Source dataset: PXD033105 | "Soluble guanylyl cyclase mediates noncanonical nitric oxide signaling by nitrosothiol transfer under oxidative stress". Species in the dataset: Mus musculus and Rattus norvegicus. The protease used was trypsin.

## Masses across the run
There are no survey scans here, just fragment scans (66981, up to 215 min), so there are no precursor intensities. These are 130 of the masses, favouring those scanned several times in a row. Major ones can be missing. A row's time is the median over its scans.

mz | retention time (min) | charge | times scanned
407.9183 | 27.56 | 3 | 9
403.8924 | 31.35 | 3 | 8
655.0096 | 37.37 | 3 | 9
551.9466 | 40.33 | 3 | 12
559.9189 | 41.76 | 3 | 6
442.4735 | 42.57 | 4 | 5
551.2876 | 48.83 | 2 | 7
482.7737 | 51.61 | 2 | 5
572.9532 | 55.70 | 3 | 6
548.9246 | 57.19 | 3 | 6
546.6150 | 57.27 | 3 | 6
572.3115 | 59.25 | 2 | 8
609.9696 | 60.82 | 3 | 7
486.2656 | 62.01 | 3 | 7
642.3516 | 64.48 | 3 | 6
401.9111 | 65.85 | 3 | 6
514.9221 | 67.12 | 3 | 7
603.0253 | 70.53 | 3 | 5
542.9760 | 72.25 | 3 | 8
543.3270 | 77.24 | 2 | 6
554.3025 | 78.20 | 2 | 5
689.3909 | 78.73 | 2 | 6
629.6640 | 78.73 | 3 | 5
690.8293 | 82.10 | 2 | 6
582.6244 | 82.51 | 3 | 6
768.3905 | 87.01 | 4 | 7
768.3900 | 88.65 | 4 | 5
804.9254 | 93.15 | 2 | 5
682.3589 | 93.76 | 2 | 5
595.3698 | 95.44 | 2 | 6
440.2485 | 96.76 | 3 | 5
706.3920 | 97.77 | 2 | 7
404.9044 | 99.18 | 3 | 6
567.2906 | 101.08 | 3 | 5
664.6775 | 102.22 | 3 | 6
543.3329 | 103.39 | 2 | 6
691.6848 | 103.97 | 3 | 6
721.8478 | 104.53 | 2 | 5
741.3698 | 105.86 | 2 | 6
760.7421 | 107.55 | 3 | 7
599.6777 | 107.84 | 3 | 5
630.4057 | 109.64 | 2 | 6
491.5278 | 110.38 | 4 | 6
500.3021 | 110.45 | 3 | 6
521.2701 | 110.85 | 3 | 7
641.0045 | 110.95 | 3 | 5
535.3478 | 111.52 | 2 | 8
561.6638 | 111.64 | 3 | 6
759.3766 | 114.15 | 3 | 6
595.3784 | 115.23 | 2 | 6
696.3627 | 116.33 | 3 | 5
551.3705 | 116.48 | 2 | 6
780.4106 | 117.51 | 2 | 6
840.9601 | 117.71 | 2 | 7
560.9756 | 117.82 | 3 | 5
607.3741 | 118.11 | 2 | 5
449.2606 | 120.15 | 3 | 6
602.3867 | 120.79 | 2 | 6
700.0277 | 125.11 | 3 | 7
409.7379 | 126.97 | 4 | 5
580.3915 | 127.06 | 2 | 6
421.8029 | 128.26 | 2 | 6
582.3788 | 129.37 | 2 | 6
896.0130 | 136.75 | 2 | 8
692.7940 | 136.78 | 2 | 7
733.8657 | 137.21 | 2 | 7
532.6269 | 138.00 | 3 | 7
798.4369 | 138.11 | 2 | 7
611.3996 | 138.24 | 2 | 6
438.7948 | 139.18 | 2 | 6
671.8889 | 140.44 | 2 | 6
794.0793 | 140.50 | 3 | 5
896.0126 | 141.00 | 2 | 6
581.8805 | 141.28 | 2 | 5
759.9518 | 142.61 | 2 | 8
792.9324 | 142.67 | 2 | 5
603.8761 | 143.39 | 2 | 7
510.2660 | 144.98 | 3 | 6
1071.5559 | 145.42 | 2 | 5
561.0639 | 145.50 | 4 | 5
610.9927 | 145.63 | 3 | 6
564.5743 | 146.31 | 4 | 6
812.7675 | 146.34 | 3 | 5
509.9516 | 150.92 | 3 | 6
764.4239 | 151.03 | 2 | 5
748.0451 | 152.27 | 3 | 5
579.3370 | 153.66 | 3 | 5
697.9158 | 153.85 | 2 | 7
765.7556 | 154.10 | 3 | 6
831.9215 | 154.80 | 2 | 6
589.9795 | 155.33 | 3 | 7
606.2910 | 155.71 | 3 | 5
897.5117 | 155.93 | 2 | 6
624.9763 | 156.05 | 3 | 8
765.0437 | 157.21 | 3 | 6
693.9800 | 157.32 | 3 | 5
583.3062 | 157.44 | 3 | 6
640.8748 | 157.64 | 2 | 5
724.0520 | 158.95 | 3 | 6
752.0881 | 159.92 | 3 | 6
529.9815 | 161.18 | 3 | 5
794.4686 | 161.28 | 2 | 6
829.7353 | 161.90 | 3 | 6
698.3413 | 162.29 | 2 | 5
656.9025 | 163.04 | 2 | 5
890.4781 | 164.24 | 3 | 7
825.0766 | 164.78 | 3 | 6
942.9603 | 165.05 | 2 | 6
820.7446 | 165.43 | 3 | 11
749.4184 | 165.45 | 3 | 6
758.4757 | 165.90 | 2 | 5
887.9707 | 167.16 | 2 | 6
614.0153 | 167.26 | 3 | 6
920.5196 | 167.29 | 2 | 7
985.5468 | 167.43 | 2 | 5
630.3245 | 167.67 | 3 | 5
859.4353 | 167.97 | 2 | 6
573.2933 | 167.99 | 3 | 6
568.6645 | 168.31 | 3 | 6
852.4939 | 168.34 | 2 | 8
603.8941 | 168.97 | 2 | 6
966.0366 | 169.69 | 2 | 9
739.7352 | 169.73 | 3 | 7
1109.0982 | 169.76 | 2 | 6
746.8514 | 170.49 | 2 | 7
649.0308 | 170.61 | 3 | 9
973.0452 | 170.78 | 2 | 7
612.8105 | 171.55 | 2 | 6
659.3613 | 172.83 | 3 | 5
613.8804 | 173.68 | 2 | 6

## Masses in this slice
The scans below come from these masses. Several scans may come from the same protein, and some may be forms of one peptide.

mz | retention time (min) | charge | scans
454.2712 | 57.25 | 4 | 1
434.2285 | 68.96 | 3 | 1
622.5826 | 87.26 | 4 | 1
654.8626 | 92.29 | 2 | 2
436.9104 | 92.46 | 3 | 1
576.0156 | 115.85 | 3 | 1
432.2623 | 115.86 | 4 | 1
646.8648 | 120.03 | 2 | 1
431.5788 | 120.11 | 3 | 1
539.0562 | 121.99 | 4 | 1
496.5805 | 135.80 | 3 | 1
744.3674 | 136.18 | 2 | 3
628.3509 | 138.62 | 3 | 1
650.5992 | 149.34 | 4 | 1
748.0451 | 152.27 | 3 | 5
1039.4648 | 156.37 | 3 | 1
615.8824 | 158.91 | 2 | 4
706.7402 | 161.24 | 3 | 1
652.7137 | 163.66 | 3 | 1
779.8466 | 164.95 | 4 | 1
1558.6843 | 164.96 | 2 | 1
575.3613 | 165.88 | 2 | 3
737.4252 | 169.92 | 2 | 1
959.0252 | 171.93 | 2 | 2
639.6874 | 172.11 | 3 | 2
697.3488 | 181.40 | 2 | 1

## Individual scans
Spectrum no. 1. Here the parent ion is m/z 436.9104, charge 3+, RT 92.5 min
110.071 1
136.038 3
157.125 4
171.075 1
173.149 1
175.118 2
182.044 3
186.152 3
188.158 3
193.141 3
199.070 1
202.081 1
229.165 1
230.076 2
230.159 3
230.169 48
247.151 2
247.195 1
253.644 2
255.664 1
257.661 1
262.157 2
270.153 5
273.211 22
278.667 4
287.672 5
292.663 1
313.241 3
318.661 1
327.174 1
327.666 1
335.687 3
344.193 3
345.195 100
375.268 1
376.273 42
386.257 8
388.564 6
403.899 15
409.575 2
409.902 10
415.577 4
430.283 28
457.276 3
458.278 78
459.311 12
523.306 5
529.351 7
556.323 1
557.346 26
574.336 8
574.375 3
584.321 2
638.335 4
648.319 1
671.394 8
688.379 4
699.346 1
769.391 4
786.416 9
Fragment annotation:
mz,ion
376.273,y1
523.306,y2
262.157,y2^2+
638.335,y3
345.195,b1
458.278,b2
557.346,b3
671.394,b4
786.416,b5
459.311,y2-CH4SO
230.159,y2-CH4SO^2+
253.644,y2-NH3^2+
574.336,y3-CH4SO
688.379,y4-CH4SO
769.391,b5-NH3
430.283,a2
529.351,a3
415.577,precursor-CH4SO^3+
202.081,internal-ND-CO
230.076,internal-ND
230.169,intact tag
Proposed sequence: (tmt)-DLVNDM(ox)K(tmt)
Confidence: 99%
Source protein: Annexin A5 (Anxa5, P14668, Rattus norvegicus)

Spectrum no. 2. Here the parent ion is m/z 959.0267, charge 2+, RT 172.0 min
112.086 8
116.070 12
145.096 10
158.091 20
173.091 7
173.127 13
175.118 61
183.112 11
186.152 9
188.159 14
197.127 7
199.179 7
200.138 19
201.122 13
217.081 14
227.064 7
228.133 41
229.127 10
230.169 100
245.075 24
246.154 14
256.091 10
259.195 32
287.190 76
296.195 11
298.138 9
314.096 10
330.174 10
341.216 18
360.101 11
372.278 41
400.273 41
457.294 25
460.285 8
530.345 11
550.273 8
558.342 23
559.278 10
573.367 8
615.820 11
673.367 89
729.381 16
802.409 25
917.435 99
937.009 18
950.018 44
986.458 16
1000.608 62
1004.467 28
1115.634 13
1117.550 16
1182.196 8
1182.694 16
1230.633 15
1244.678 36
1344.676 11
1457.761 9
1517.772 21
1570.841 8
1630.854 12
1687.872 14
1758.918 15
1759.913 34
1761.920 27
Fragment annotation:
mz,ion
175.118,y1
246.154,y2
460.285,y4
573.367,y5
1000.608,y9
1115.634,y10
1244.678,y11
1517.772,y14
1630.854,y15
287.190,b1
400.273,b2
457.294,b3
558.342,b4
673.367,b5
802.409,b6
917.435,b7
1004.467,b8
1117.550,b9
1230.633,b10
1344.676,b11
1457.761,b12
1570.841,b13
158.091,y1-NH3
229.127,y2-NH3
330.174,y3-NH3
986.458,b8-H2O
259.195,a1
372.278,a2
530.345,a4
950.018,precursor-H2O^2+
145.096,internal-TA-CO
173.091,internal-TA
173.127,internal-SI-CO
183.112,internal-SI-H2O
200.138,internal-LN-CO
201.122,internal-SI
217.081,internal-TD
227.064,internal-DE-H2O
228.133,internal-LN
245.075,internal-DE
341.216,internal-ILN
360.101,internal-DED
112.086,imm(R-NH3)
230.169,intact tag
Proposed sequence: (tmt)-GLGTDEDSILNLLTAR
Confidence: 99%
Source protein: Annexin A5 (Anxa5, P14668, Rattus norvegicus)

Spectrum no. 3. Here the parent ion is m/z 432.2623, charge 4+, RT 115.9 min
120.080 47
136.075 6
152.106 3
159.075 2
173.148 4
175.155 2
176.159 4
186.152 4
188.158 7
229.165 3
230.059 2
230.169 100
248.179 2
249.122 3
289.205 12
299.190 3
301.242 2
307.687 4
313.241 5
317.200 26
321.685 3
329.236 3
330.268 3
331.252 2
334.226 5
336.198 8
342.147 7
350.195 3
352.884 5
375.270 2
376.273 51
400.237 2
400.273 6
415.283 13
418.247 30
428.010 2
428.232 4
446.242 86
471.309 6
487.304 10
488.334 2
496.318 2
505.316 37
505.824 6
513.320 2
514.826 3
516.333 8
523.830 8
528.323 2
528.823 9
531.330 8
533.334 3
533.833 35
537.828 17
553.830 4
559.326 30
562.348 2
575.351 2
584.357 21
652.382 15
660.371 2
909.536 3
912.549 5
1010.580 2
Fragment annotation:
mz,ion
376.273,y1
505.316,y2
652.382,y3
533.833,y5^2+
584.357,y6^2+
317.200,b1
446.242,b2
559.326,b3
660.371,b4
537.828,b6^2+
487.304,y2-H2O
496.318,y4-H2O^2+
575.351,y6-H2O^2+
428.232,b2-H2O
528.823,b6-H2O^2+
289.205,a1
418.247,a2
531.330,a3
159.075,internal-TG
415.283,internal-GK(tmt)
516.333,internal-TGK(tmt)
562.348,internal-GK(tmt)F
120.080,imm(F)
230.169,intact tag
Proposed sequence: (tmt)-SELTGK(tmt)FEK(tmt)
Confidence: 99%
Source protein: Annexin A5 (Anxa5, P14668, Rattus norvegicus)

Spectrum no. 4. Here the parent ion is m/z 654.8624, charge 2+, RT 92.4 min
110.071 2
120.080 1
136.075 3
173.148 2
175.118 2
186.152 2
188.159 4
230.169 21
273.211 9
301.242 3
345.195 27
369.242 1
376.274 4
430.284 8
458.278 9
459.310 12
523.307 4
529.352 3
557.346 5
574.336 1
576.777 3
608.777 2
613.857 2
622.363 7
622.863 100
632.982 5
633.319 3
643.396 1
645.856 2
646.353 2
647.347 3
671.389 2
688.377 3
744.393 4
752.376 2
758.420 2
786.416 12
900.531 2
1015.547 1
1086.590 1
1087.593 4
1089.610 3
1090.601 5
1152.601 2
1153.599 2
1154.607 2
The same neutral mass as scan 1, in a different charge state and at about the same time. Recurring here: that scan's b1, b2, b3, b4, b5, y1 and y2.
Fragment annotation:
mz,ion
376.274,y1
523.307,y2
752.376,y4
345.195,b1
458.278,b2
557.346,b3
671.389,b4
786.416,b5
459.310,y2-CH4SO
574.336,y3-CH4SO
688.377,y4-CH4SO
900.531,y6-CH4SO
430.284,a2
529.352,a3
643.396,a4
758.420,a5
622.863,precursor-CH4SO^2+
645.856,precursor-H2O^2+
646.353,precursor-NH3^2+
230.169,intact tag
Proposed sequence: (tmt)-DLVNDM(ox)K(tmt)
Confidence: 99%
Source protein: Annexin A5 (Anxa5, P14668, Rattus norvegicus)

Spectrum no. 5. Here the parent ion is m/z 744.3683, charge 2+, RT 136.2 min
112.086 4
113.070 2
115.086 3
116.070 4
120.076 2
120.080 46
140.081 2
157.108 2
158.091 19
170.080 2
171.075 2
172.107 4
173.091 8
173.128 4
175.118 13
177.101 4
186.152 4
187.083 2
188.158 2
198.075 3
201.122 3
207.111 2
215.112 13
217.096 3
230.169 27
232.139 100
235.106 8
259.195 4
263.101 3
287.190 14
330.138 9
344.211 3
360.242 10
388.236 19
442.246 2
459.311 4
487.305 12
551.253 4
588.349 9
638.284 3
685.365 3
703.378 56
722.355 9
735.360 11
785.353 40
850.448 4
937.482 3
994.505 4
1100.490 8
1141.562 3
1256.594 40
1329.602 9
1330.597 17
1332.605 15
Fragment annotation:
mz,ion
175.118,y1
232.139,y2
551.253,y5
638.284,y6
785.353,y7
1100.490,y10
287.190,b1
388.236,b2
487.305,b3
588.349,b4
703.378,b5
850.448,b6
937.482,b7
994.505,b8
1141.562,b9
1256.594,b10
157.108,y1-H2O
158.091,y1-NH3
215.112,y2-NH3
330.138,y3-NH3
685.365,b5-H2O
259.195,a1
360.242,a2
459.311,a3
735.360,precursor-H2O^2+
173.128,internal-TV-CO
201.122,internal-TV
207.111,internal-FS-CO
217.096,internal-FS-H2O
235.106,internal-FS
263.101,internal-DF
112.086,imm(R-NH3)
120.080,imm(F)
230.169,intact tag
Proposed sequence: (tmt)-GTVTDFSGFDGR
Confidence: 99%
Source protein: Annexin A5 (Anxa5, P14668, Rattus norvegicus)

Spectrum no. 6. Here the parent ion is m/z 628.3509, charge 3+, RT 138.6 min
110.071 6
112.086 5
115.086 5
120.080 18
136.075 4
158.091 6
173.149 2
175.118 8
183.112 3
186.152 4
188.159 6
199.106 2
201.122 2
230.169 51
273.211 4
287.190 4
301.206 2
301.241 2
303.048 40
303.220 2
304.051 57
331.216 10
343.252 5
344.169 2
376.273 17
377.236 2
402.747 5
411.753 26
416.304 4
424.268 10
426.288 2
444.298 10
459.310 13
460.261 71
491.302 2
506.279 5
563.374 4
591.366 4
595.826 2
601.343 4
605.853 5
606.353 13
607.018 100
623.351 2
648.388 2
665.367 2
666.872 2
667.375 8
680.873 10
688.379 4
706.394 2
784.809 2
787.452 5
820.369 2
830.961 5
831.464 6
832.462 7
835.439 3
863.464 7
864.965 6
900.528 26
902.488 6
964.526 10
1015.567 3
Fragment annotation:
mz,ion
376.273,y1
964.526,y6
331.216,b1
444.298,b2
591.366,b3
648.388,b4
402.747,b5^2+
460.261,b6^2+
680.873,b10^2+
459.310,y2-CH4SO
506.279,y2-NH3
688.379,y4-CH4SO
900.528,y6-CH4SO
426.288,b2-H2O
902.488,b6-NH3
1015.567,b7-NH3
303.220,a1
416.304,a2
563.374,a3
607.018,precursor-CH4SO^3+
112.086,imm(R-NH3)
120.080,imm(F)
230.169,intact tag
Proposed sequence: (tmt)-TLFGRDLVNDM(ox)K(tmt)
Confidence: 99%
Source protein: Annexin A5 (Anxa5, P14668, Rattus norvegicus)

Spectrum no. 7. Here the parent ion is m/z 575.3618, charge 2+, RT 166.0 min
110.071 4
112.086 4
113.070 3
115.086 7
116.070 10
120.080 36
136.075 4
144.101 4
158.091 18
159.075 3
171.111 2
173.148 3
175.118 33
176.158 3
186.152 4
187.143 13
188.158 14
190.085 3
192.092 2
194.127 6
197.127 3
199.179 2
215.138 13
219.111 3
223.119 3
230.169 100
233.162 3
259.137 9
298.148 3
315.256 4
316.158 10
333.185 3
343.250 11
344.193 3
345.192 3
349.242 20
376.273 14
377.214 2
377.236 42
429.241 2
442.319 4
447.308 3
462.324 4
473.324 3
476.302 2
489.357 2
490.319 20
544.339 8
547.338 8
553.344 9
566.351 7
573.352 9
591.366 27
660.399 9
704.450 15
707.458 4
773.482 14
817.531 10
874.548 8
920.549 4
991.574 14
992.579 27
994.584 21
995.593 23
Fragment annotation:
mz,ion
175.118,y1
333.185,y3
660.399,y6
773.482,y7
377.236,b1
490.319,b2
591.366,b3
704.450,b4
817.531,b5
874.548,b6
158.091,y1-NH3
259.137,y2-NH3
316.158,y3-NH3
429.241,y4-NH3
573.352,b3-H2O
349.242,a1
462.324,a2
566.351,precursor-H2O^2+
159.075,internal-GT
171.111,internal-LG
187.143,internal-IT-CO
197.127,internal-IT-H2O
215.138,internal-IT
112.086,imm(R-NH3)
120.080,imm(F)
230.169,intact tag
Proposed sequence: (tmt)-FITILGTR
Confidence: 99%
Source protein: Annexin A5 (Anxa5, P14668, Rattus norvegicus)

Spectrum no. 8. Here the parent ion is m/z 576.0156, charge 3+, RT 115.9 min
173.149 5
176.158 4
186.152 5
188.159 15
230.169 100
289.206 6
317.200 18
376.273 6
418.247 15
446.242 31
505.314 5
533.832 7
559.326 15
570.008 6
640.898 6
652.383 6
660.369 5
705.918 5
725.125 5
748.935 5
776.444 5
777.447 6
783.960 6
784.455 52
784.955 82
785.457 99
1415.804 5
The same neutral mass as scan 3, at another charge and at about the same time. Shared peaks include scan 3's b1, b2, b3, b4, y1, y2, y3 and y5^2+.
Fragment annotation:
mz,ion
376.273,y1
505.314,y2
652.383,y3
533.832,y5^2+
640.898,y7^2+
317.200,b1
446.242,b2
559.326,b3
660.369,b4
289.206,a1
418.247,a2
570.008,precursor-H2O^3+
230.169,intact tag
Proposed sequence: (tmt)-SELTGK(tmt)FEK(tmt)
Confidence: 99%
Source protein: Annexin A5 (Anxa5, P14668, Rattus norvegicus)

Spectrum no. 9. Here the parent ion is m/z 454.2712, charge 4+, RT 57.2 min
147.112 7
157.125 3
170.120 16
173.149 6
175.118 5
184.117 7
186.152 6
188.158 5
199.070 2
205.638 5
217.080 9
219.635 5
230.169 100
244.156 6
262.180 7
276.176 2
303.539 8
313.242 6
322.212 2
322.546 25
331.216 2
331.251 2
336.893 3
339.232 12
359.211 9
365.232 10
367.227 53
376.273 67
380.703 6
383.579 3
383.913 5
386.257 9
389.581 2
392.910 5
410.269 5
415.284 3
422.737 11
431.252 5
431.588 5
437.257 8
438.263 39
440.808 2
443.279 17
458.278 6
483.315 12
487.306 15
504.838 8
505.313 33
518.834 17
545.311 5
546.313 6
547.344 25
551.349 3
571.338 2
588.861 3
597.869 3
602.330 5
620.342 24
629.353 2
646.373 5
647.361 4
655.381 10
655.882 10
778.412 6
Fragment annotation:
mz,ion
376.273,y1
505.313,y2
620.342,y3
778.412,y5
367.227,b1
184.117,b1^2+
438.263,b2
219.635,b2^2+
551.349,b3
276.176,b3^2+
303.539,b4^3+
483.315,b5^2+
322.546,b5^3+
518.834,b6^2+
547.344,b7^2+
365.232,b7^3+
597.869,b8^2+
655.381,b9^2+
437.257,b9^3+
487.306,y2-H2O
244.156,y2-H2O^2+
602.330,y3-H2O
380.703,y5-H2O^2+
588.861,b8-H2O^2+
646.373,b9-H2O^2+
339.232,a1
410.269,a2
199.070,internal-TD-H2O
217.080,internal-TD
415.284,internal-K(tmt)G
230.169,intact tag
655.882,b9^2+ isotope
Proposed sequence: (tmt)-HALK(tmt)GAGTDEK(tmt)
Confidence: 99%
Source protein: Annexin A5 (Anxa5, P14668, Rattus norvegicus)

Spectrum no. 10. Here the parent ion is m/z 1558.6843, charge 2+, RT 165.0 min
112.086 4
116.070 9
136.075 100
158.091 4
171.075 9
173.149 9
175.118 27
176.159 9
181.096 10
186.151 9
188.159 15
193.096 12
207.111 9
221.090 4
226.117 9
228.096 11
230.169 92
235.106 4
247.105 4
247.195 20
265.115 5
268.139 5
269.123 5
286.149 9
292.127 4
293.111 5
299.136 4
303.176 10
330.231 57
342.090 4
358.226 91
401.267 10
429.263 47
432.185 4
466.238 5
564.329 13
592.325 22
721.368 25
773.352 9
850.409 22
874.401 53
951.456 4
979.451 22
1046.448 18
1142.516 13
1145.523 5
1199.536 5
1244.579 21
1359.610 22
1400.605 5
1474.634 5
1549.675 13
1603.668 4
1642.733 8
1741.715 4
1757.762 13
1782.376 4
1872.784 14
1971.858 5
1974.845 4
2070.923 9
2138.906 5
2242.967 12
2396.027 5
Fragment annotation:
mz,ion
175.118,y1
303.176,y2
466.238,y3
773.352,y6
874.401,y7
1046.448,y9
1145.523,y10
1244.579,y11
1359.610,y12
1474.634,y13
1603.668,y14
1974.845,y18
358.226,b1
429.263,b2
592.325,b3
721.368,b4
850.409,b5
979.451,b6
1142.516,b7
1199.536,b8
1400.605,b10
1642.733,b12
1757.762,b13
1872.784,b14
1971.858,b15
2070.923,b16
2242.967,b18
158.091,y1-NH3
286.149,y2-NH3
330.231,a1
401.267,a2
564.329,a3
951.456,a6
1549.675,precursor-H2O^2+
193.096,internal-YG-CO
207.111,internal-AY-CO
221.090,internal-YG
235.106,internal-AY
265.115,internal-YE-CO
292.127,internal-YQ
293.111,internal-YE
112.086,imm(R-NH3)
136.075,imm(Y)
230.169,intact tag
Proposed sequence: (tmt)-QAYEEEYGSNLEDDVVGDTSGYYQR
Confidence: 99%
Source protein: Annexin A5 (Anxa5, P14668, Rattus norvegicus)

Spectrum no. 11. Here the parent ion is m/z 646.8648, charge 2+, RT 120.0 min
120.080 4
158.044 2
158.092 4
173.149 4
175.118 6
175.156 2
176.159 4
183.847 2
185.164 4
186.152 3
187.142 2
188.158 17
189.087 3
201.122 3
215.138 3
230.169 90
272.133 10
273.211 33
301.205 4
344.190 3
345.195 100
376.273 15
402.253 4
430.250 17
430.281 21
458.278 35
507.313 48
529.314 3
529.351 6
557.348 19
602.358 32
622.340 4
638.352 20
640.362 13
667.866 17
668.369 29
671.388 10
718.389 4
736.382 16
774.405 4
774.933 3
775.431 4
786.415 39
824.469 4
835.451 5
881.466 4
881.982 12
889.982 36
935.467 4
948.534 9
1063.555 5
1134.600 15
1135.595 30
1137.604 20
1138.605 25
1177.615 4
Relative to scan 1, the neutral mass is about 15.99 Da lighter. The peaks in common include scan 1's b1, b2, b3, b4, b5 and y1. Shifted by that mass: that scan's y2 to 507.313, y3 to 622.340.
Fragment annotation:
mz,ion
376.273,y1
507.313,y2
622.340,y3
736.382,y4
835.451,y5
948.534,y6
345.195,b1
458.278,b2
557.348,b3
671.388,b4
786.415,b5
430.281,a2
529.351,a3
638.352,precursor-NH3^2+
230.169,intact tag
Proposed sequence: (tmt)-DLVNDMK(tmt)
Confidence: 99%
Source protein: Annexin A5 (Anxa5, P14668, Rattus norvegicus)

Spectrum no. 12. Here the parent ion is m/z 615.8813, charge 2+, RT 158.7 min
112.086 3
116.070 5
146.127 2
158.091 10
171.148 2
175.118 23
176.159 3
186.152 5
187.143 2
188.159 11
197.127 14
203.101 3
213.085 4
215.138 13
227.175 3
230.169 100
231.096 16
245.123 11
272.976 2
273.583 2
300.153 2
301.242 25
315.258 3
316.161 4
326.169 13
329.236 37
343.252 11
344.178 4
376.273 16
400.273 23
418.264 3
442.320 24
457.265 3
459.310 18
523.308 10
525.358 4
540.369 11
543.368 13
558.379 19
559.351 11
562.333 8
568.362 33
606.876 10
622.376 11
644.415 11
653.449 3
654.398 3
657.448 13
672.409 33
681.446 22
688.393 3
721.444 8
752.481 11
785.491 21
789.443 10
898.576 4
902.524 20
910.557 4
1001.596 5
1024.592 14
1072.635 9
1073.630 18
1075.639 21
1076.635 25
Fragment annotation:
mz,ion
175.118,y1
559.351,y5
688.393,y6
789.443,y7
902.524,y8
329.236,b1
442.320,b2
543.368,b3
672.409,b4
785.491,b5
898.576,b6
158.091,y1-NH3
245.123,y2-NH3
316.161,y3-NH3
525.358,b3-H2O
654.398,b4-H2O
301.242,a1
644.415,a4
606.876,precursor-H2O^2+
326.169,internal-LTE-H2O
344.178,internal-LTE
457.265,internal-LTEI
112.086,imm(R-NH3)
230.169,intact tag
Proposed sequence: (tmt)-VLTEIIASR
Confidence: 99%
Source protein: Annexin A5 (Anxa5, P14668, Rattus norvegicus)
Looks chimeric with: (tmt)-LGPALATGNVVVM(ox)K(tmt) [z=3] - y1 376.273, b2 400.273, y2 523.308, b4 568.362, y3 622.376, b5 681.446, y4 721.444, b6 752.481, b9 1024.592

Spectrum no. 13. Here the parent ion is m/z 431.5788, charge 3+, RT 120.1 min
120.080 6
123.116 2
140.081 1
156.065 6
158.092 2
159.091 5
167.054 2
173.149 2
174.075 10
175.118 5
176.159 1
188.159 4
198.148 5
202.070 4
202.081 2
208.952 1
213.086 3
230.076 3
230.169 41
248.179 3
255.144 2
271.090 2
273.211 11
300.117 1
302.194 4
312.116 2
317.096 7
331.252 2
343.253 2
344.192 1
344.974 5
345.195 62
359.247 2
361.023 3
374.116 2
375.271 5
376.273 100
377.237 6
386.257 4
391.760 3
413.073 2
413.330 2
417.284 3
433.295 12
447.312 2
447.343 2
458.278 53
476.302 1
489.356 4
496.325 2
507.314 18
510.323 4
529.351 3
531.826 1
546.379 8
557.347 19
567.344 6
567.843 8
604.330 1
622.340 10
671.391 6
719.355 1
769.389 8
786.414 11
Same neutral mass as scan 11, in a different charge state and at about the same time. Shared peaks include scan 11's b1, b2, b3, b4, b5, y1, y2 and y3.
Fragment annotation:
mz,ion
376.273,y1
507.314,y2
622.340,y3
345.195,b1
458.278,b2
557.347,b3
671.391,b4
786.414,b5
359.247,y1-NH3
604.330,y3-H2O
719.355,y4-NH3
769.389,b5-NH3
529.351,a3
202.081,internal-ND-CO
230.076,internal-ND
230.169,intact tag
Proposed sequence: (tmt)-DLVNDMK(tmt)
Confidence: 99%
Source protein: Annexin A5 (Anxa5, P14668, Rattus norvegicus)

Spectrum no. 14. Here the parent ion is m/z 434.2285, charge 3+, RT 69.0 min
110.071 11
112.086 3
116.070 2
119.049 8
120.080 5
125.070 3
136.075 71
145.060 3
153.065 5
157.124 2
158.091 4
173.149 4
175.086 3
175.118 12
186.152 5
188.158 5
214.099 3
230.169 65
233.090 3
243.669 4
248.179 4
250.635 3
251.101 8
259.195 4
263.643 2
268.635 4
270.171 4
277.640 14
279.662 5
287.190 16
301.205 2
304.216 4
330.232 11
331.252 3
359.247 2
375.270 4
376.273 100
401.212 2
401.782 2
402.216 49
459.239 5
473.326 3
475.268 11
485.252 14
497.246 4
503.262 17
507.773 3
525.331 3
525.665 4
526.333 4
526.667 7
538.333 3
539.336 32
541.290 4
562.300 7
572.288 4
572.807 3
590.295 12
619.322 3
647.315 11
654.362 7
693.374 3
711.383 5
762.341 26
Fragment annotation:
mz,ion
376.273,y1
539.336,y2
270.171,y2^2+
654.362,y3
711.383,y4
287.190,b1
402.216,b2
503.262,b3
590.295,b4
647.315,b5
762.341,b6
359.247,y1-NH3
693.374,y4-H2O
485.252,b3-H2O
572.288,b4-H2O
259.195,a1
475.268,a3
562.300,a4
619.322,a5
145.060,internal-SG
136.075,imm(Y)
230.169,intact tag
Proposed sequence: (tmt)-GDTSGDYK(tmt)
Confidence: 99%
Source protein: Annexin A5 (Anxa5, P14668, Rattus norvegicus)

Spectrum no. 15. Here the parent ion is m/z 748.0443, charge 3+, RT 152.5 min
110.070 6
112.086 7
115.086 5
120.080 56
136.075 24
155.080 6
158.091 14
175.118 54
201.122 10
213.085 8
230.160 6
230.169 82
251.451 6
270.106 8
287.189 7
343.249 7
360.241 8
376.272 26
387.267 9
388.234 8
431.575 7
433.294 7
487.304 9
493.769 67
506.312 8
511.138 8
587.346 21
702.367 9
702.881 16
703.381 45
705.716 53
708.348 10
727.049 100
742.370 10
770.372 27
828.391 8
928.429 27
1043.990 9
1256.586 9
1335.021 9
Against scan 5, the neutral mass is about 754.39 Da heavier. Shared peaks include scan 5's b1, b2, b3, b5, b10 and y1.
Fragment annotation:
mz,ion
175.118,y1
387.267,y3
587.346,y5
702.367,y6
493.769,y9^2+
770.372,y14^2+
287.189,b1
388.234,b2
487.304,b3
703.381,b5
1256.586,b10
828.391,b14^2+
928.429,b16^2+
158.091,y1-NH3
360.241,a2
742.370,precursor-NH3^3+
201.122,internal-TV
112.086,imm(R-NH3)
120.080,imm(F)
230.169,intact tag
Proposed sequence: (tmt)-GTVTDFSGFDGRADAEVLR
Confidence: 99%
Source protein: Annexin A5 (Anxa5, P14668, Rattus norvegicus)

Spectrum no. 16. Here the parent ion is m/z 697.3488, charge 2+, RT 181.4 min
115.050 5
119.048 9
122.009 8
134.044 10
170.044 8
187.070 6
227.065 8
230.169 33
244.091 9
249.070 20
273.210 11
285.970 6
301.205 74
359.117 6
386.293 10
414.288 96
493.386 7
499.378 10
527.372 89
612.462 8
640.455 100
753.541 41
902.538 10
Fragment annotation:
mz,ion
134.044,y1
249.070,y2
301.205,b1
414.288,b2
527.372,b3
640.455,b4
753.541,b5
902.538,b6
273.210,a1
386.293,a2
499.378,a3
612.462,a4
115.050,internal-GG
187.070,internal-GE
244.091,internal-GGE
359.117,internal-GGED
230.169,intact tag
Proposed sequence: (tmt)-ALLLLC(mmts)GGEDD
Confidence: 99%
Source protein: Annexin A5 (Anxa5, P14668, Rattus norvegicus)

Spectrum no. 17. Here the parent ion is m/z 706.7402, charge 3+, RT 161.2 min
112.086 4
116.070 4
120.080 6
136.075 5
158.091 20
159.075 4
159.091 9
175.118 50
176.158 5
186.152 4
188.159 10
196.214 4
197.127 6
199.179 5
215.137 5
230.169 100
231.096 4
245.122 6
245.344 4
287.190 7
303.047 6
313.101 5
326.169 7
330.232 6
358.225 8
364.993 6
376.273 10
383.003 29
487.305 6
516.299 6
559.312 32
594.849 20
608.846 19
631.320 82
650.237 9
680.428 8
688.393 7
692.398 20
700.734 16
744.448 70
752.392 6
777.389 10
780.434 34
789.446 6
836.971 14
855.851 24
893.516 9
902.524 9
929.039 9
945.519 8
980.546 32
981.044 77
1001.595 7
Against scan 12, the neutral mass is about 887.45 Da heavier. Shared peaks include that scan's y1, y6, y7 and y8.
Fragment annotation:
mz,ion
175.118,y1
688.393,y6
789.446,y7
902.524,y8
1001.595,y9
744.448,y11^2+
287.190,b1
358.225,b2
516.299,b4
631.320,b5
559.312,b7^2+
608.846,b8^2+
780.434,b11^2+
836.971,b12^2+
893.516,b13^2+
929.039,b14^2+
158.091,y1-NH3
245.122,y2-NH3
330.232,a2
700.734,precursor-H2O^3+
159.075,internal-GT
197.127,internal-LT-H2O
215.137,internal-LT
231.096,internal-TE
487.305,internal-EK(tmt)
112.086,imm(R-NH3)
230.169,intact tag
Proposed sequence: (tmt)-GAGTDEK(tmt)VLTEIIASR
Confidence: 99%
Source protein: Annexin A5 (Anxa5, P14668, Rattus norvegicus)

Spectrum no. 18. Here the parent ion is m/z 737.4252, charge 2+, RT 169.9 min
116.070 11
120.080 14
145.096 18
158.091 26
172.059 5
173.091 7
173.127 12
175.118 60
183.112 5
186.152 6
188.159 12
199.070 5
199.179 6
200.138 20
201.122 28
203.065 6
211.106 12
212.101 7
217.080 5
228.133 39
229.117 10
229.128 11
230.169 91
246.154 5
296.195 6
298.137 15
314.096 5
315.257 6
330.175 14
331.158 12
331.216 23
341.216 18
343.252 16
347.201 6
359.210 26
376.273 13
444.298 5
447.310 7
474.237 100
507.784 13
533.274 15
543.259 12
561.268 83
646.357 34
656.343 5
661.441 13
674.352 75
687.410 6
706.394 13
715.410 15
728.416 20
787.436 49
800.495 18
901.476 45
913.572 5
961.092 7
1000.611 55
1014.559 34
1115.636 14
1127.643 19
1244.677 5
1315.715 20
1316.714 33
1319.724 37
Against scan 2, this peptide measures about 443.20 Da lighter. Shared peaks include that scan's y1, y2, y9 and y10. Moved by the same mass: that scan's b6 to 359.210 (b1 here), b7 to 474.237 (b2 here), b8 to 561.268 (b3 here), b9 to 674.352 (b4 here), b10 to 787.436 (b5 here).
Fragment annotation:
mz,ion
175.118,y1
246.154,y2
347.201,y3
687.410,y6
800.495,y7
913.572,y8
1000.611,y9
1115.636,y10
359.210,b1
474.237,b2
561.268,b3
674.352,b4
787.436,b5
901.476,b6
1014.559,b7
1127.643,b8
158.091,y1-NH3
229.128,y2-NH3
330.175,y3-NH3
543.259,b3-H2O
656.343,b4-H2O
331.216,a1
533.274,a3
646.357,a4
728.416,precursor-H2O^2+
145.096,internal-TA-CO
173.091,internal-TA
173.127,internal-SI-CO
183.112,internal-SI-H2O
200.138,internal-LN-CO
201.122,internal-SI
203.065,internal-DS
228.133,internal-LN
341.216,internal-ILN
230.169,intact tag
Proposed sequence: (tmt)-EDSILNLLTAR
Confidence: 99%
Source protein: Annexin A5 (Anxa5, P14668, Rattus norvegicus)

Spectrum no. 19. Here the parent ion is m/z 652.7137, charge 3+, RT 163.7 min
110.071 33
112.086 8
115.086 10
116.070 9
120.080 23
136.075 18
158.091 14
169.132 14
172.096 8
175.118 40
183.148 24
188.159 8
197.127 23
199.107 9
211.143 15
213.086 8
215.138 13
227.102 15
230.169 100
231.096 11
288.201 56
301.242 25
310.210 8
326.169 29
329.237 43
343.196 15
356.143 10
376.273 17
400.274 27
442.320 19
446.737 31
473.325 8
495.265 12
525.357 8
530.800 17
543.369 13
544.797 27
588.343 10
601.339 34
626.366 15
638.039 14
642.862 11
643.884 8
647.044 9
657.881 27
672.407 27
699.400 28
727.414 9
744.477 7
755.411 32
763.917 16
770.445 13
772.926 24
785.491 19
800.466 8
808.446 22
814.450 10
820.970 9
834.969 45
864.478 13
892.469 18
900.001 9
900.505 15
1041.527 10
Against scan 12, this peptide measures about 725.37 Da heavier. Recurring here: scan 12's b1, b2, b3, b4, b5 and y1.
Fragment annotation:
mz,ion
175.118,y1
288.201,y2
642.862,y11^2+
814.450,y14^2+
329.237,b1
442.320,b2
543.369,b3
672.407,b4
785.491,b5
770.445,b12^2+
834.969,b13^2+
158.091,y1-NH3
1041.527,y9-NH3
525.357,b3-H2O
301.242,a1
356.143,internal-PEE
112.086,imm(R-NH3)
230.169,intact tag
Proposed sequence: (tmt)-VLTEIIASRTPEELR
Confidence: 99%
Source protein: Annexin A5 (Anxa5, P14668, Rattus norvegicus)

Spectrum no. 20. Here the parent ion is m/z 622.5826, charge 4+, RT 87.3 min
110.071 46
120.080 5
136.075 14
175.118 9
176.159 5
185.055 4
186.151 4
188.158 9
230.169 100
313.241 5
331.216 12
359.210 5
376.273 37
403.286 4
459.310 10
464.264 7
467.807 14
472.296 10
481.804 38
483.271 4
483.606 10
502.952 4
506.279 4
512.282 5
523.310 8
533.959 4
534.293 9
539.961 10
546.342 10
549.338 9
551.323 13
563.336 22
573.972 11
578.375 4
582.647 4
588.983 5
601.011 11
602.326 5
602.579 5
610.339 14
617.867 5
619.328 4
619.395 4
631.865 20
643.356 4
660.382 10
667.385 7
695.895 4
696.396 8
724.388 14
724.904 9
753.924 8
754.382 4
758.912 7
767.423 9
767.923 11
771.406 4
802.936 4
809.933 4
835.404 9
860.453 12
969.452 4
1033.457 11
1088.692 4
Fragment annotation:
mz,ion
376.273,y1
523.310,y2
610.339,y3
724.388,y4
481.804,b4^2+
563.336,b5^2+
631.865,b6^2+
667.385,b7^2+
695.895,b8^2+
464.264,b8^3+
483.271,b9^3+
767.923,b10^2+
512.282,b10^3+
459.310,y2-CH4SO
506.279,y2-NH3
546.342,y3-CH4SO
660.382,y4-CH4SO
835.404,y5-NH3
758.912,b10-H2O^2+
809.933,b11-NH3^2+
110.071,imm(H)
120.080,imm(F)
136.075,imm(Y)
230.169,intact tag
Proposed sequence: (tmt)-FK(tmt)VEYHAGGSTQNSM(ox)K(tmt)
Confidence: 99%
Source protein: Adenosine kinase (Adk, Q64640, Rattus norvegicus)

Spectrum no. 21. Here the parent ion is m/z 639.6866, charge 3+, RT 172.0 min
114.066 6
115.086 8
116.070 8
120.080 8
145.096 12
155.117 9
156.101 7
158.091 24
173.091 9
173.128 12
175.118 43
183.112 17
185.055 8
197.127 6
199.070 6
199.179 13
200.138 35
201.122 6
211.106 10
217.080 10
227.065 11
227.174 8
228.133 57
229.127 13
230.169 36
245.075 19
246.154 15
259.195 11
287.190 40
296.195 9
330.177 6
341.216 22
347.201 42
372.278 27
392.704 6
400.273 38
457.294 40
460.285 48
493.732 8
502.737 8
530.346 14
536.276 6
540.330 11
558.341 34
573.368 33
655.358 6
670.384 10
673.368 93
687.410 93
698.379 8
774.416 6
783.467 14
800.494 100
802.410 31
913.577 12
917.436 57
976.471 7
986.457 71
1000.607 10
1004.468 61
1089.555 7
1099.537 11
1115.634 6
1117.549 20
The same neutral mass as scan 2, in a different charge state and at about the same time. Shared peaks include scan 2's b8, b9, y1, y2, y4, y5, y9 and y10.
Fragment annotation:
mz,ion
175.118,y1
246.154,y2
347.201,y3
460.285,y4
573.368,y5
687.410,y6
800.494,y7
913.577,y8
1000.607,y9
1115.634,y10
287.190,b1
400.273,b2
457.294,b3
558.341,b4
673.368,b5
802.410,b6
917.436,b7
1004.468,b8
1117.549,b9
158.091,y1-NH3
229.127,y2-NH3
330.177,y3-NH3
670.384,y6-NH3
783.467,y7-NH3
540.330,b4-H2O
655.358,b5-H2O
986.457,b8-H2O
1099.537,b9-H2O
259.195,a1
372.278,a2
530.346,a4
774.416,a6
976.471,a8
1089.555,a9
145.096,internal-TA-CO
173.091,internal-TA
173.128,internal-SI-CO
183.112,internal-SI-H2O
199.070,internal-TD-H2O
199.179,internal-IL-CO
200.138,internal-LN-CO
201.122,internal-SI
217.080,internal-TD
227.065,internal-DE-H2O
227.174,internal-IL
228.133,internal-LN
245.075,internal-DE
341.216,internal-ILN
230.169,intact tag
Proposed sequence: (tmt)-GLGTDEDSILNLLTAR
Confidence: 99%
Source protein: Annexin A5 (Anxa5, P14668, Rattus norvegicus)

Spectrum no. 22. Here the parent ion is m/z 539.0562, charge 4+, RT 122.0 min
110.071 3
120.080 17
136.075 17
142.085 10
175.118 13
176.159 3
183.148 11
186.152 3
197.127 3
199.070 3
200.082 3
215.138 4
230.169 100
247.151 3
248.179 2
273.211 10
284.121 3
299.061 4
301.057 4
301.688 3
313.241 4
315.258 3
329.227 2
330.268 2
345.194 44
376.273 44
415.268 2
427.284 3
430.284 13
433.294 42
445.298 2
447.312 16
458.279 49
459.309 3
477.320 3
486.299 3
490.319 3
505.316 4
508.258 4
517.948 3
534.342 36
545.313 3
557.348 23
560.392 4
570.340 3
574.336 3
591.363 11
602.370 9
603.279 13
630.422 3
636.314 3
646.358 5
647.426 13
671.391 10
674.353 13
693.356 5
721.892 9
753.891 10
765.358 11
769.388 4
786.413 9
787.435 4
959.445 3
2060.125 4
Against scan 4, the neutral mass is about 844.49 Da heavier. Shared peaks include that scan's b1, b2, b3, b4, b5 and y1.
Fragment annotation:
mz,ion
376.273,y1
433.294,y2
534.342,y3
647.426,y4
345.194,b1
458.279,b2
557.348,b3
671.391,b4
786.413,b5
753.891,b9^2+
602.370,y7-NH3^2+
769.388,b5-NH3
430.284,a2
197.127,internal-LT-H2O
215.138,internal-LT
427.284,internal-K(tmt)S-H2O
445.298,internal-K(tmt)S
574.336,internal-K(tmt)SE
230.169,intact tag
Proposed sequence: (tmt)-DLVNDM(ox)K(tmt)SELTGK(tmt)
Confidence: 99%
Source protein: Annexin A5 (Anxa5, P14668, Rattus norvegicus)

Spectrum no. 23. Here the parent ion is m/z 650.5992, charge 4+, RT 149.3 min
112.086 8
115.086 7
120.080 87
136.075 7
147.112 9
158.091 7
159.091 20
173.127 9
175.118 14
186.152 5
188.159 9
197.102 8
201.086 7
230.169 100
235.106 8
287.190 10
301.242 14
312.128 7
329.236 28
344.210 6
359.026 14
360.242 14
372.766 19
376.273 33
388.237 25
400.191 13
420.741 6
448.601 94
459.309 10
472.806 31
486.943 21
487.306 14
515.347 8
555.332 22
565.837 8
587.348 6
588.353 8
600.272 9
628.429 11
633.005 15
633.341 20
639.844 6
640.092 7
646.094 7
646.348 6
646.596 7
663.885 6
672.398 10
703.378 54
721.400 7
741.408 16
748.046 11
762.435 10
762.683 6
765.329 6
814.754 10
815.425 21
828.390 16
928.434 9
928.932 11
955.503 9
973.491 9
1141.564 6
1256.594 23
Compared with scan 15, the neutral mass is about 357.26 Da heavier. The peaks in common include scan 15's b1, b2, b3, b5, b10, b14^2+ and b16^2+. Shifted by that mass, divided by the ion's charge: that scan's y9^2+ to 672.398 (y10^2+ here).
Fragment annotation:
mz,ion
376.273,y1
372.766,y4^2+
472.806,y6^2+
565.837,y8^2+
672.398,y10^2+
448.601,y10^3+
486.943,y11^3+
633.005,y15^3+
287.190,b1
388.237,b2
487.306,b3
588.353,b4
703.378,b5
1141.564,b9
1256.594,b10
828.390,b14^2+
928.434,b16^2+
515.347,y2-NH3
628.429,y3-NH3
663.885,y10-NH3^2+
721.400,y11-NH3^2+
360.242,a2
459.309,a3
646.094,precursor-H2O^4+
646.348,precursor-NH3^4+
201.086,internal-AE
235.106,internal-FS
400.191,internal-DGRA
112.086,imm(R-NH3)
120.080,imm(F)
230.169,intact tag
633.341,y15^3+ isotope
646.596,precursor-NH3^4+ isotope
928.932,b16^2+ isotope
Proposed sequence: (tmt)-GTVTDFSGFDGRADAEVLRK(tmt)
Confidence: 99%
Source protein: Annexin A5 (Anxa5, P14668, Rattus norvegicus)

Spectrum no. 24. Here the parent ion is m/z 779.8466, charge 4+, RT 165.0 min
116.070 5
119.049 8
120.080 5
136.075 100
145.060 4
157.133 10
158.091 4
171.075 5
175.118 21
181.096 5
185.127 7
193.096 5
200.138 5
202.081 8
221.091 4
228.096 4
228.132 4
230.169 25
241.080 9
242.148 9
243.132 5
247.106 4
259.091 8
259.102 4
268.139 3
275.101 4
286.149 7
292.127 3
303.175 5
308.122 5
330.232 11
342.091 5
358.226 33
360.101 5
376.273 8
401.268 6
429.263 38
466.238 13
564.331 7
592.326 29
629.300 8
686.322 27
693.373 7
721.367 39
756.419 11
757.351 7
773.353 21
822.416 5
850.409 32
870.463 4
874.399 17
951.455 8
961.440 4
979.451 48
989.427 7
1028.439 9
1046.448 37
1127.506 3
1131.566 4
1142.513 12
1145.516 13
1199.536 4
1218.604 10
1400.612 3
The same neutral mass as scan 10, at another charge and at about the same time. The peaks in common include that scan's b10, y1, y2, y3, y6, y7, y9 and y10.
Fragment annotation:
mz,ion
175.118,y1
303.175,y2
466.238,y3
629.300,y4
686.322,y5
773.353,y6
874.399,y7
989.427,y8
1046.448,y9
1145.516,y10
358.226,b1
429.263,b2
592.326,b3
721.367,b4
850.409,b5
979.451,b6
1142.513,b7
1199.536,b8
1400.612,b10
158.091,y1-NH3
286.149,y2-NH3
1028.439,y9-H2O
1127.506,y10-H2O
961.440,b6-H2O
330.232,a1
401.268,a2
564.331,a3
693.373,a4
822.416,a5
951.455,a6
145.060,internal-GS
193.096,internal-YG-CO
200.138,internal-NL-CO
202.081,internal-SN
221.091,internal-YG
228.132,internal-NL
241.080,internal-EE-H2O
243.132,internal-LE
259.091,internal-EE
259.102,internal-GSN
292.127,internal-YQ
308.122,internal-YGS
342.091,internal-EDD-H2O
360.101,internal-EDD
136.075,imm(Y)
230.169,intact tag
Proposed sequence: (tmt)-QAYEEEYGSNLEDDVVGDTSGYYQR
Confidence: 99%
Source protein: Annexin A5 (Anxa5, P14668, Rattus norvegicus)

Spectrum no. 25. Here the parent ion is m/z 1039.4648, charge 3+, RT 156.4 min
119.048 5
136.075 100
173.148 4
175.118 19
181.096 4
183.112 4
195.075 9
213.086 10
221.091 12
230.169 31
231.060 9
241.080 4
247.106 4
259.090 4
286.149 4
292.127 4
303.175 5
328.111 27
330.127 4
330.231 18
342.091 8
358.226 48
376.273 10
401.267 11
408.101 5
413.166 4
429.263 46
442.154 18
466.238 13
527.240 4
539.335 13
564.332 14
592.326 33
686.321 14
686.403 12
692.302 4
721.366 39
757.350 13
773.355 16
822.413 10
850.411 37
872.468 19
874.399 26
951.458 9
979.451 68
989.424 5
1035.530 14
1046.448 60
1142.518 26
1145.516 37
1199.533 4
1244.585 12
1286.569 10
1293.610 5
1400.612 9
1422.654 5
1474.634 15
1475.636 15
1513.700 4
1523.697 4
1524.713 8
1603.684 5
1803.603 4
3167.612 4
The same neutral mass as scan 24, at another charge, but 9 min earlier. Recurring here: scan 24's y2, y3, y5, y6, y7, y8, y9 and y10.
Fragment annotation:
mz,ion
175.118,y1
303.175,y2
466.238,y3
686.321,y5
773.355,y6
874.399,y7
989.424,y8
1046.448,y9
1145.516,y10
1244.585,y11
1474.634,y13
1603.684,y14
358.226,b1
429.263,b2
592.326,b3
721.366,b4
850.411,b5
979.451,b6
1142.518,b7
1199.533,b8
1286.569,b9
1400.612,b10
1513.700,b11
286.149,y2-NH3
330.231,a1
401.267,a2
564.332,a3
822.413,a5
951.458,a6
221.091,internal-YG
231.060,internal-DD
241.080,internal-EE-H2O
259.090,internal-EE
292.127,internal-YQ
330.127,internal-DDV
136.075,imm(Y)
230.169,intact tag
1475.636,y13 isotope
Proposed sequence: (tmt)-QAYEEEYGSNLEDDVVGDTSGYYQR
Confidence: 99%
Source protein: Annexin A5 (Anxa5, P14668, Rattus norvegicus)

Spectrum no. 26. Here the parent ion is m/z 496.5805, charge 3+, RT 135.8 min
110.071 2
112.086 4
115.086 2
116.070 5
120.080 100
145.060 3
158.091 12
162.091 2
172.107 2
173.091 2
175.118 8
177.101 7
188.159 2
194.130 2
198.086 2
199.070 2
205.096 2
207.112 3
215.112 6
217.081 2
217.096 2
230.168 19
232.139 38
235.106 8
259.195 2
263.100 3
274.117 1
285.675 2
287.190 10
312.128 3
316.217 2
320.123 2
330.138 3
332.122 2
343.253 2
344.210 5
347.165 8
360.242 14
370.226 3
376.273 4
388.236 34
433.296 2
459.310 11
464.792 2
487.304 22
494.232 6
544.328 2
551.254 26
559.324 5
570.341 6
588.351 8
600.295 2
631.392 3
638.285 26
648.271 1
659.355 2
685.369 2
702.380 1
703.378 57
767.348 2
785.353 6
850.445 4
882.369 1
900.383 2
The same neutral mass as scan 5, at another charge and at about the same time. Shared peaks include that scan's b4, b5, b6, y1, y2, y5, y6 and y7.
Fragment annotation:
mz,ion
175.118,y1
232.139,y2
347.165,y3
494.232,y4
551.254,y5
638.285,y6
785.353,y7
900.383,y8
287.190,b1
388.236,b2
487.304,b3
588.351,b4
703.378,b5
850.445,b6
158.091,y1-NH3
215.112,y2-NH3
330.138,y3-NH3
767.348,y7-H2O
882.369,y8-H2O
370.226,b2-H2O
570.341,b4-H2O
685.369,b5-H2O
259.195,a1
360.242,a2
459.310,a3
145.060,internal-SG
177.101,internal-GF-CO
199.070,internal-TD-H2O
205.096,internal-GF
207.112,internal-FS-CO
217.081,internal-TD
217.096,internal-FS-H2O
235.106,internal-FS
263.100,internal-DF
320.123,internal-GFD
112.086,imm(R-NH3)
120.080,imm(F)
230.168,intact tag
Proposed sequence: (tmt)-GTVTDFSGFDGR
Confidence: 99%
Source protein: Annexin A5 (Anxa5, P14668, Rattus norvegicus)

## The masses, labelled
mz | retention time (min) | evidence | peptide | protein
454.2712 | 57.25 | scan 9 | (tmt)-HALK(tmt)GAGTDEK(tmt) | Anxa5
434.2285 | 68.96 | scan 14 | (tmt)-GDTSGDYK(tmt) | Anxa5
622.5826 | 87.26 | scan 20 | (tmt)-FK(tmt)VEYHAGGSTQNSM(ox)K(tmt) | Adk
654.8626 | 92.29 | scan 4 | (tmt)-DLVNDM(ox)K(tmt) | Anxa5
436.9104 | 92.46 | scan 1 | (tmt)-DLVNDM(ox)K(tmt) | Anxa5
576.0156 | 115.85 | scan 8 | (tmt)-SELTGK(tmt)FEK(tmt) | Anxa5
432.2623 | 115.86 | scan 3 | (tmt)-SELTGK(tmt)FEK(tmt) | Anxa5
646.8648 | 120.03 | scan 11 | (tmt)-DLVNDMK(tmt) | Anxa5
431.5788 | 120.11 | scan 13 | (tmt)-DLVNDMK(tmt) | Anxa5
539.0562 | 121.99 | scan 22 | (tmt)-DLVNDM(ox)K(tmt)SELTGK(tmt) | Anxa5
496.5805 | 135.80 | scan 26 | (tmt)-GTVTDFSGFDGR | Anxa5
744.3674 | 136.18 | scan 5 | (tmt)-GTVTDFSGFDGR | Anxa5
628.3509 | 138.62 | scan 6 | (tmt)-TLFGRDLVNDM(ox)K(tmt) | Anxa5
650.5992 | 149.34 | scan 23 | (tmt)-GTVTDFSGFDGRADAEVLRK(tmt) | Anxa5
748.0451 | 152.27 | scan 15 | (tmt)-GTVTDFSGFDGRADAEVLR | Anxa5
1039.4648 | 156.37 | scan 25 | (tmt)-QAYEEEYGSNLEDDVVGDTSGYYQR | Anxa5
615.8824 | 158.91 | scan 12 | (tmt)-VLTEIIASR | Anxa5
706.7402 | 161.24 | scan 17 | (tmt)-GAGTDEK(tmt)VLTEIIASR | Anxa5
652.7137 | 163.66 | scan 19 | (tmt)-VLTEIIASRTPEELR | Anxa5
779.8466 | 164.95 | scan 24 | (tmt)-QAYEEEYGSNLEDDVVGDTSGYYQR | Anxa5
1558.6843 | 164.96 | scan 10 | (tmt)-QAYEEEYGSNLEDDVVGDTSGYYQR | Anxa5
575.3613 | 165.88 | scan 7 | (tmt)-FITILGTR | Anxa5
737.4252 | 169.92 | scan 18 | (tmt)-EDSILNLLTAR | Anxa5
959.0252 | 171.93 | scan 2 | (tmt)-GLGTDEDSILNLLTAR | Anxa5
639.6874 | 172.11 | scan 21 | (tmt)-GLGTDEDSILNLLTAR | Anxa5
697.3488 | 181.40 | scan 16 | (tmt)-ALLLLC(mmts)GGEDD | Anxa5

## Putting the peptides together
- Scans 1, 2, 3, 4, 5, 6, 7, 8, 9, 10, 11, 12, 13, 14, 15, 16, 17, 18, 19, 21, 22, 23, 24, 25 and 26: 17 peptides of Annexin A5 (Anxa5, P14668, Rattus norvegicus). These scans cover residues 5-24, 28-43, 57-77, 96-121, 125-149, 192-199, 300-307 and 309-319 of its 319 residues.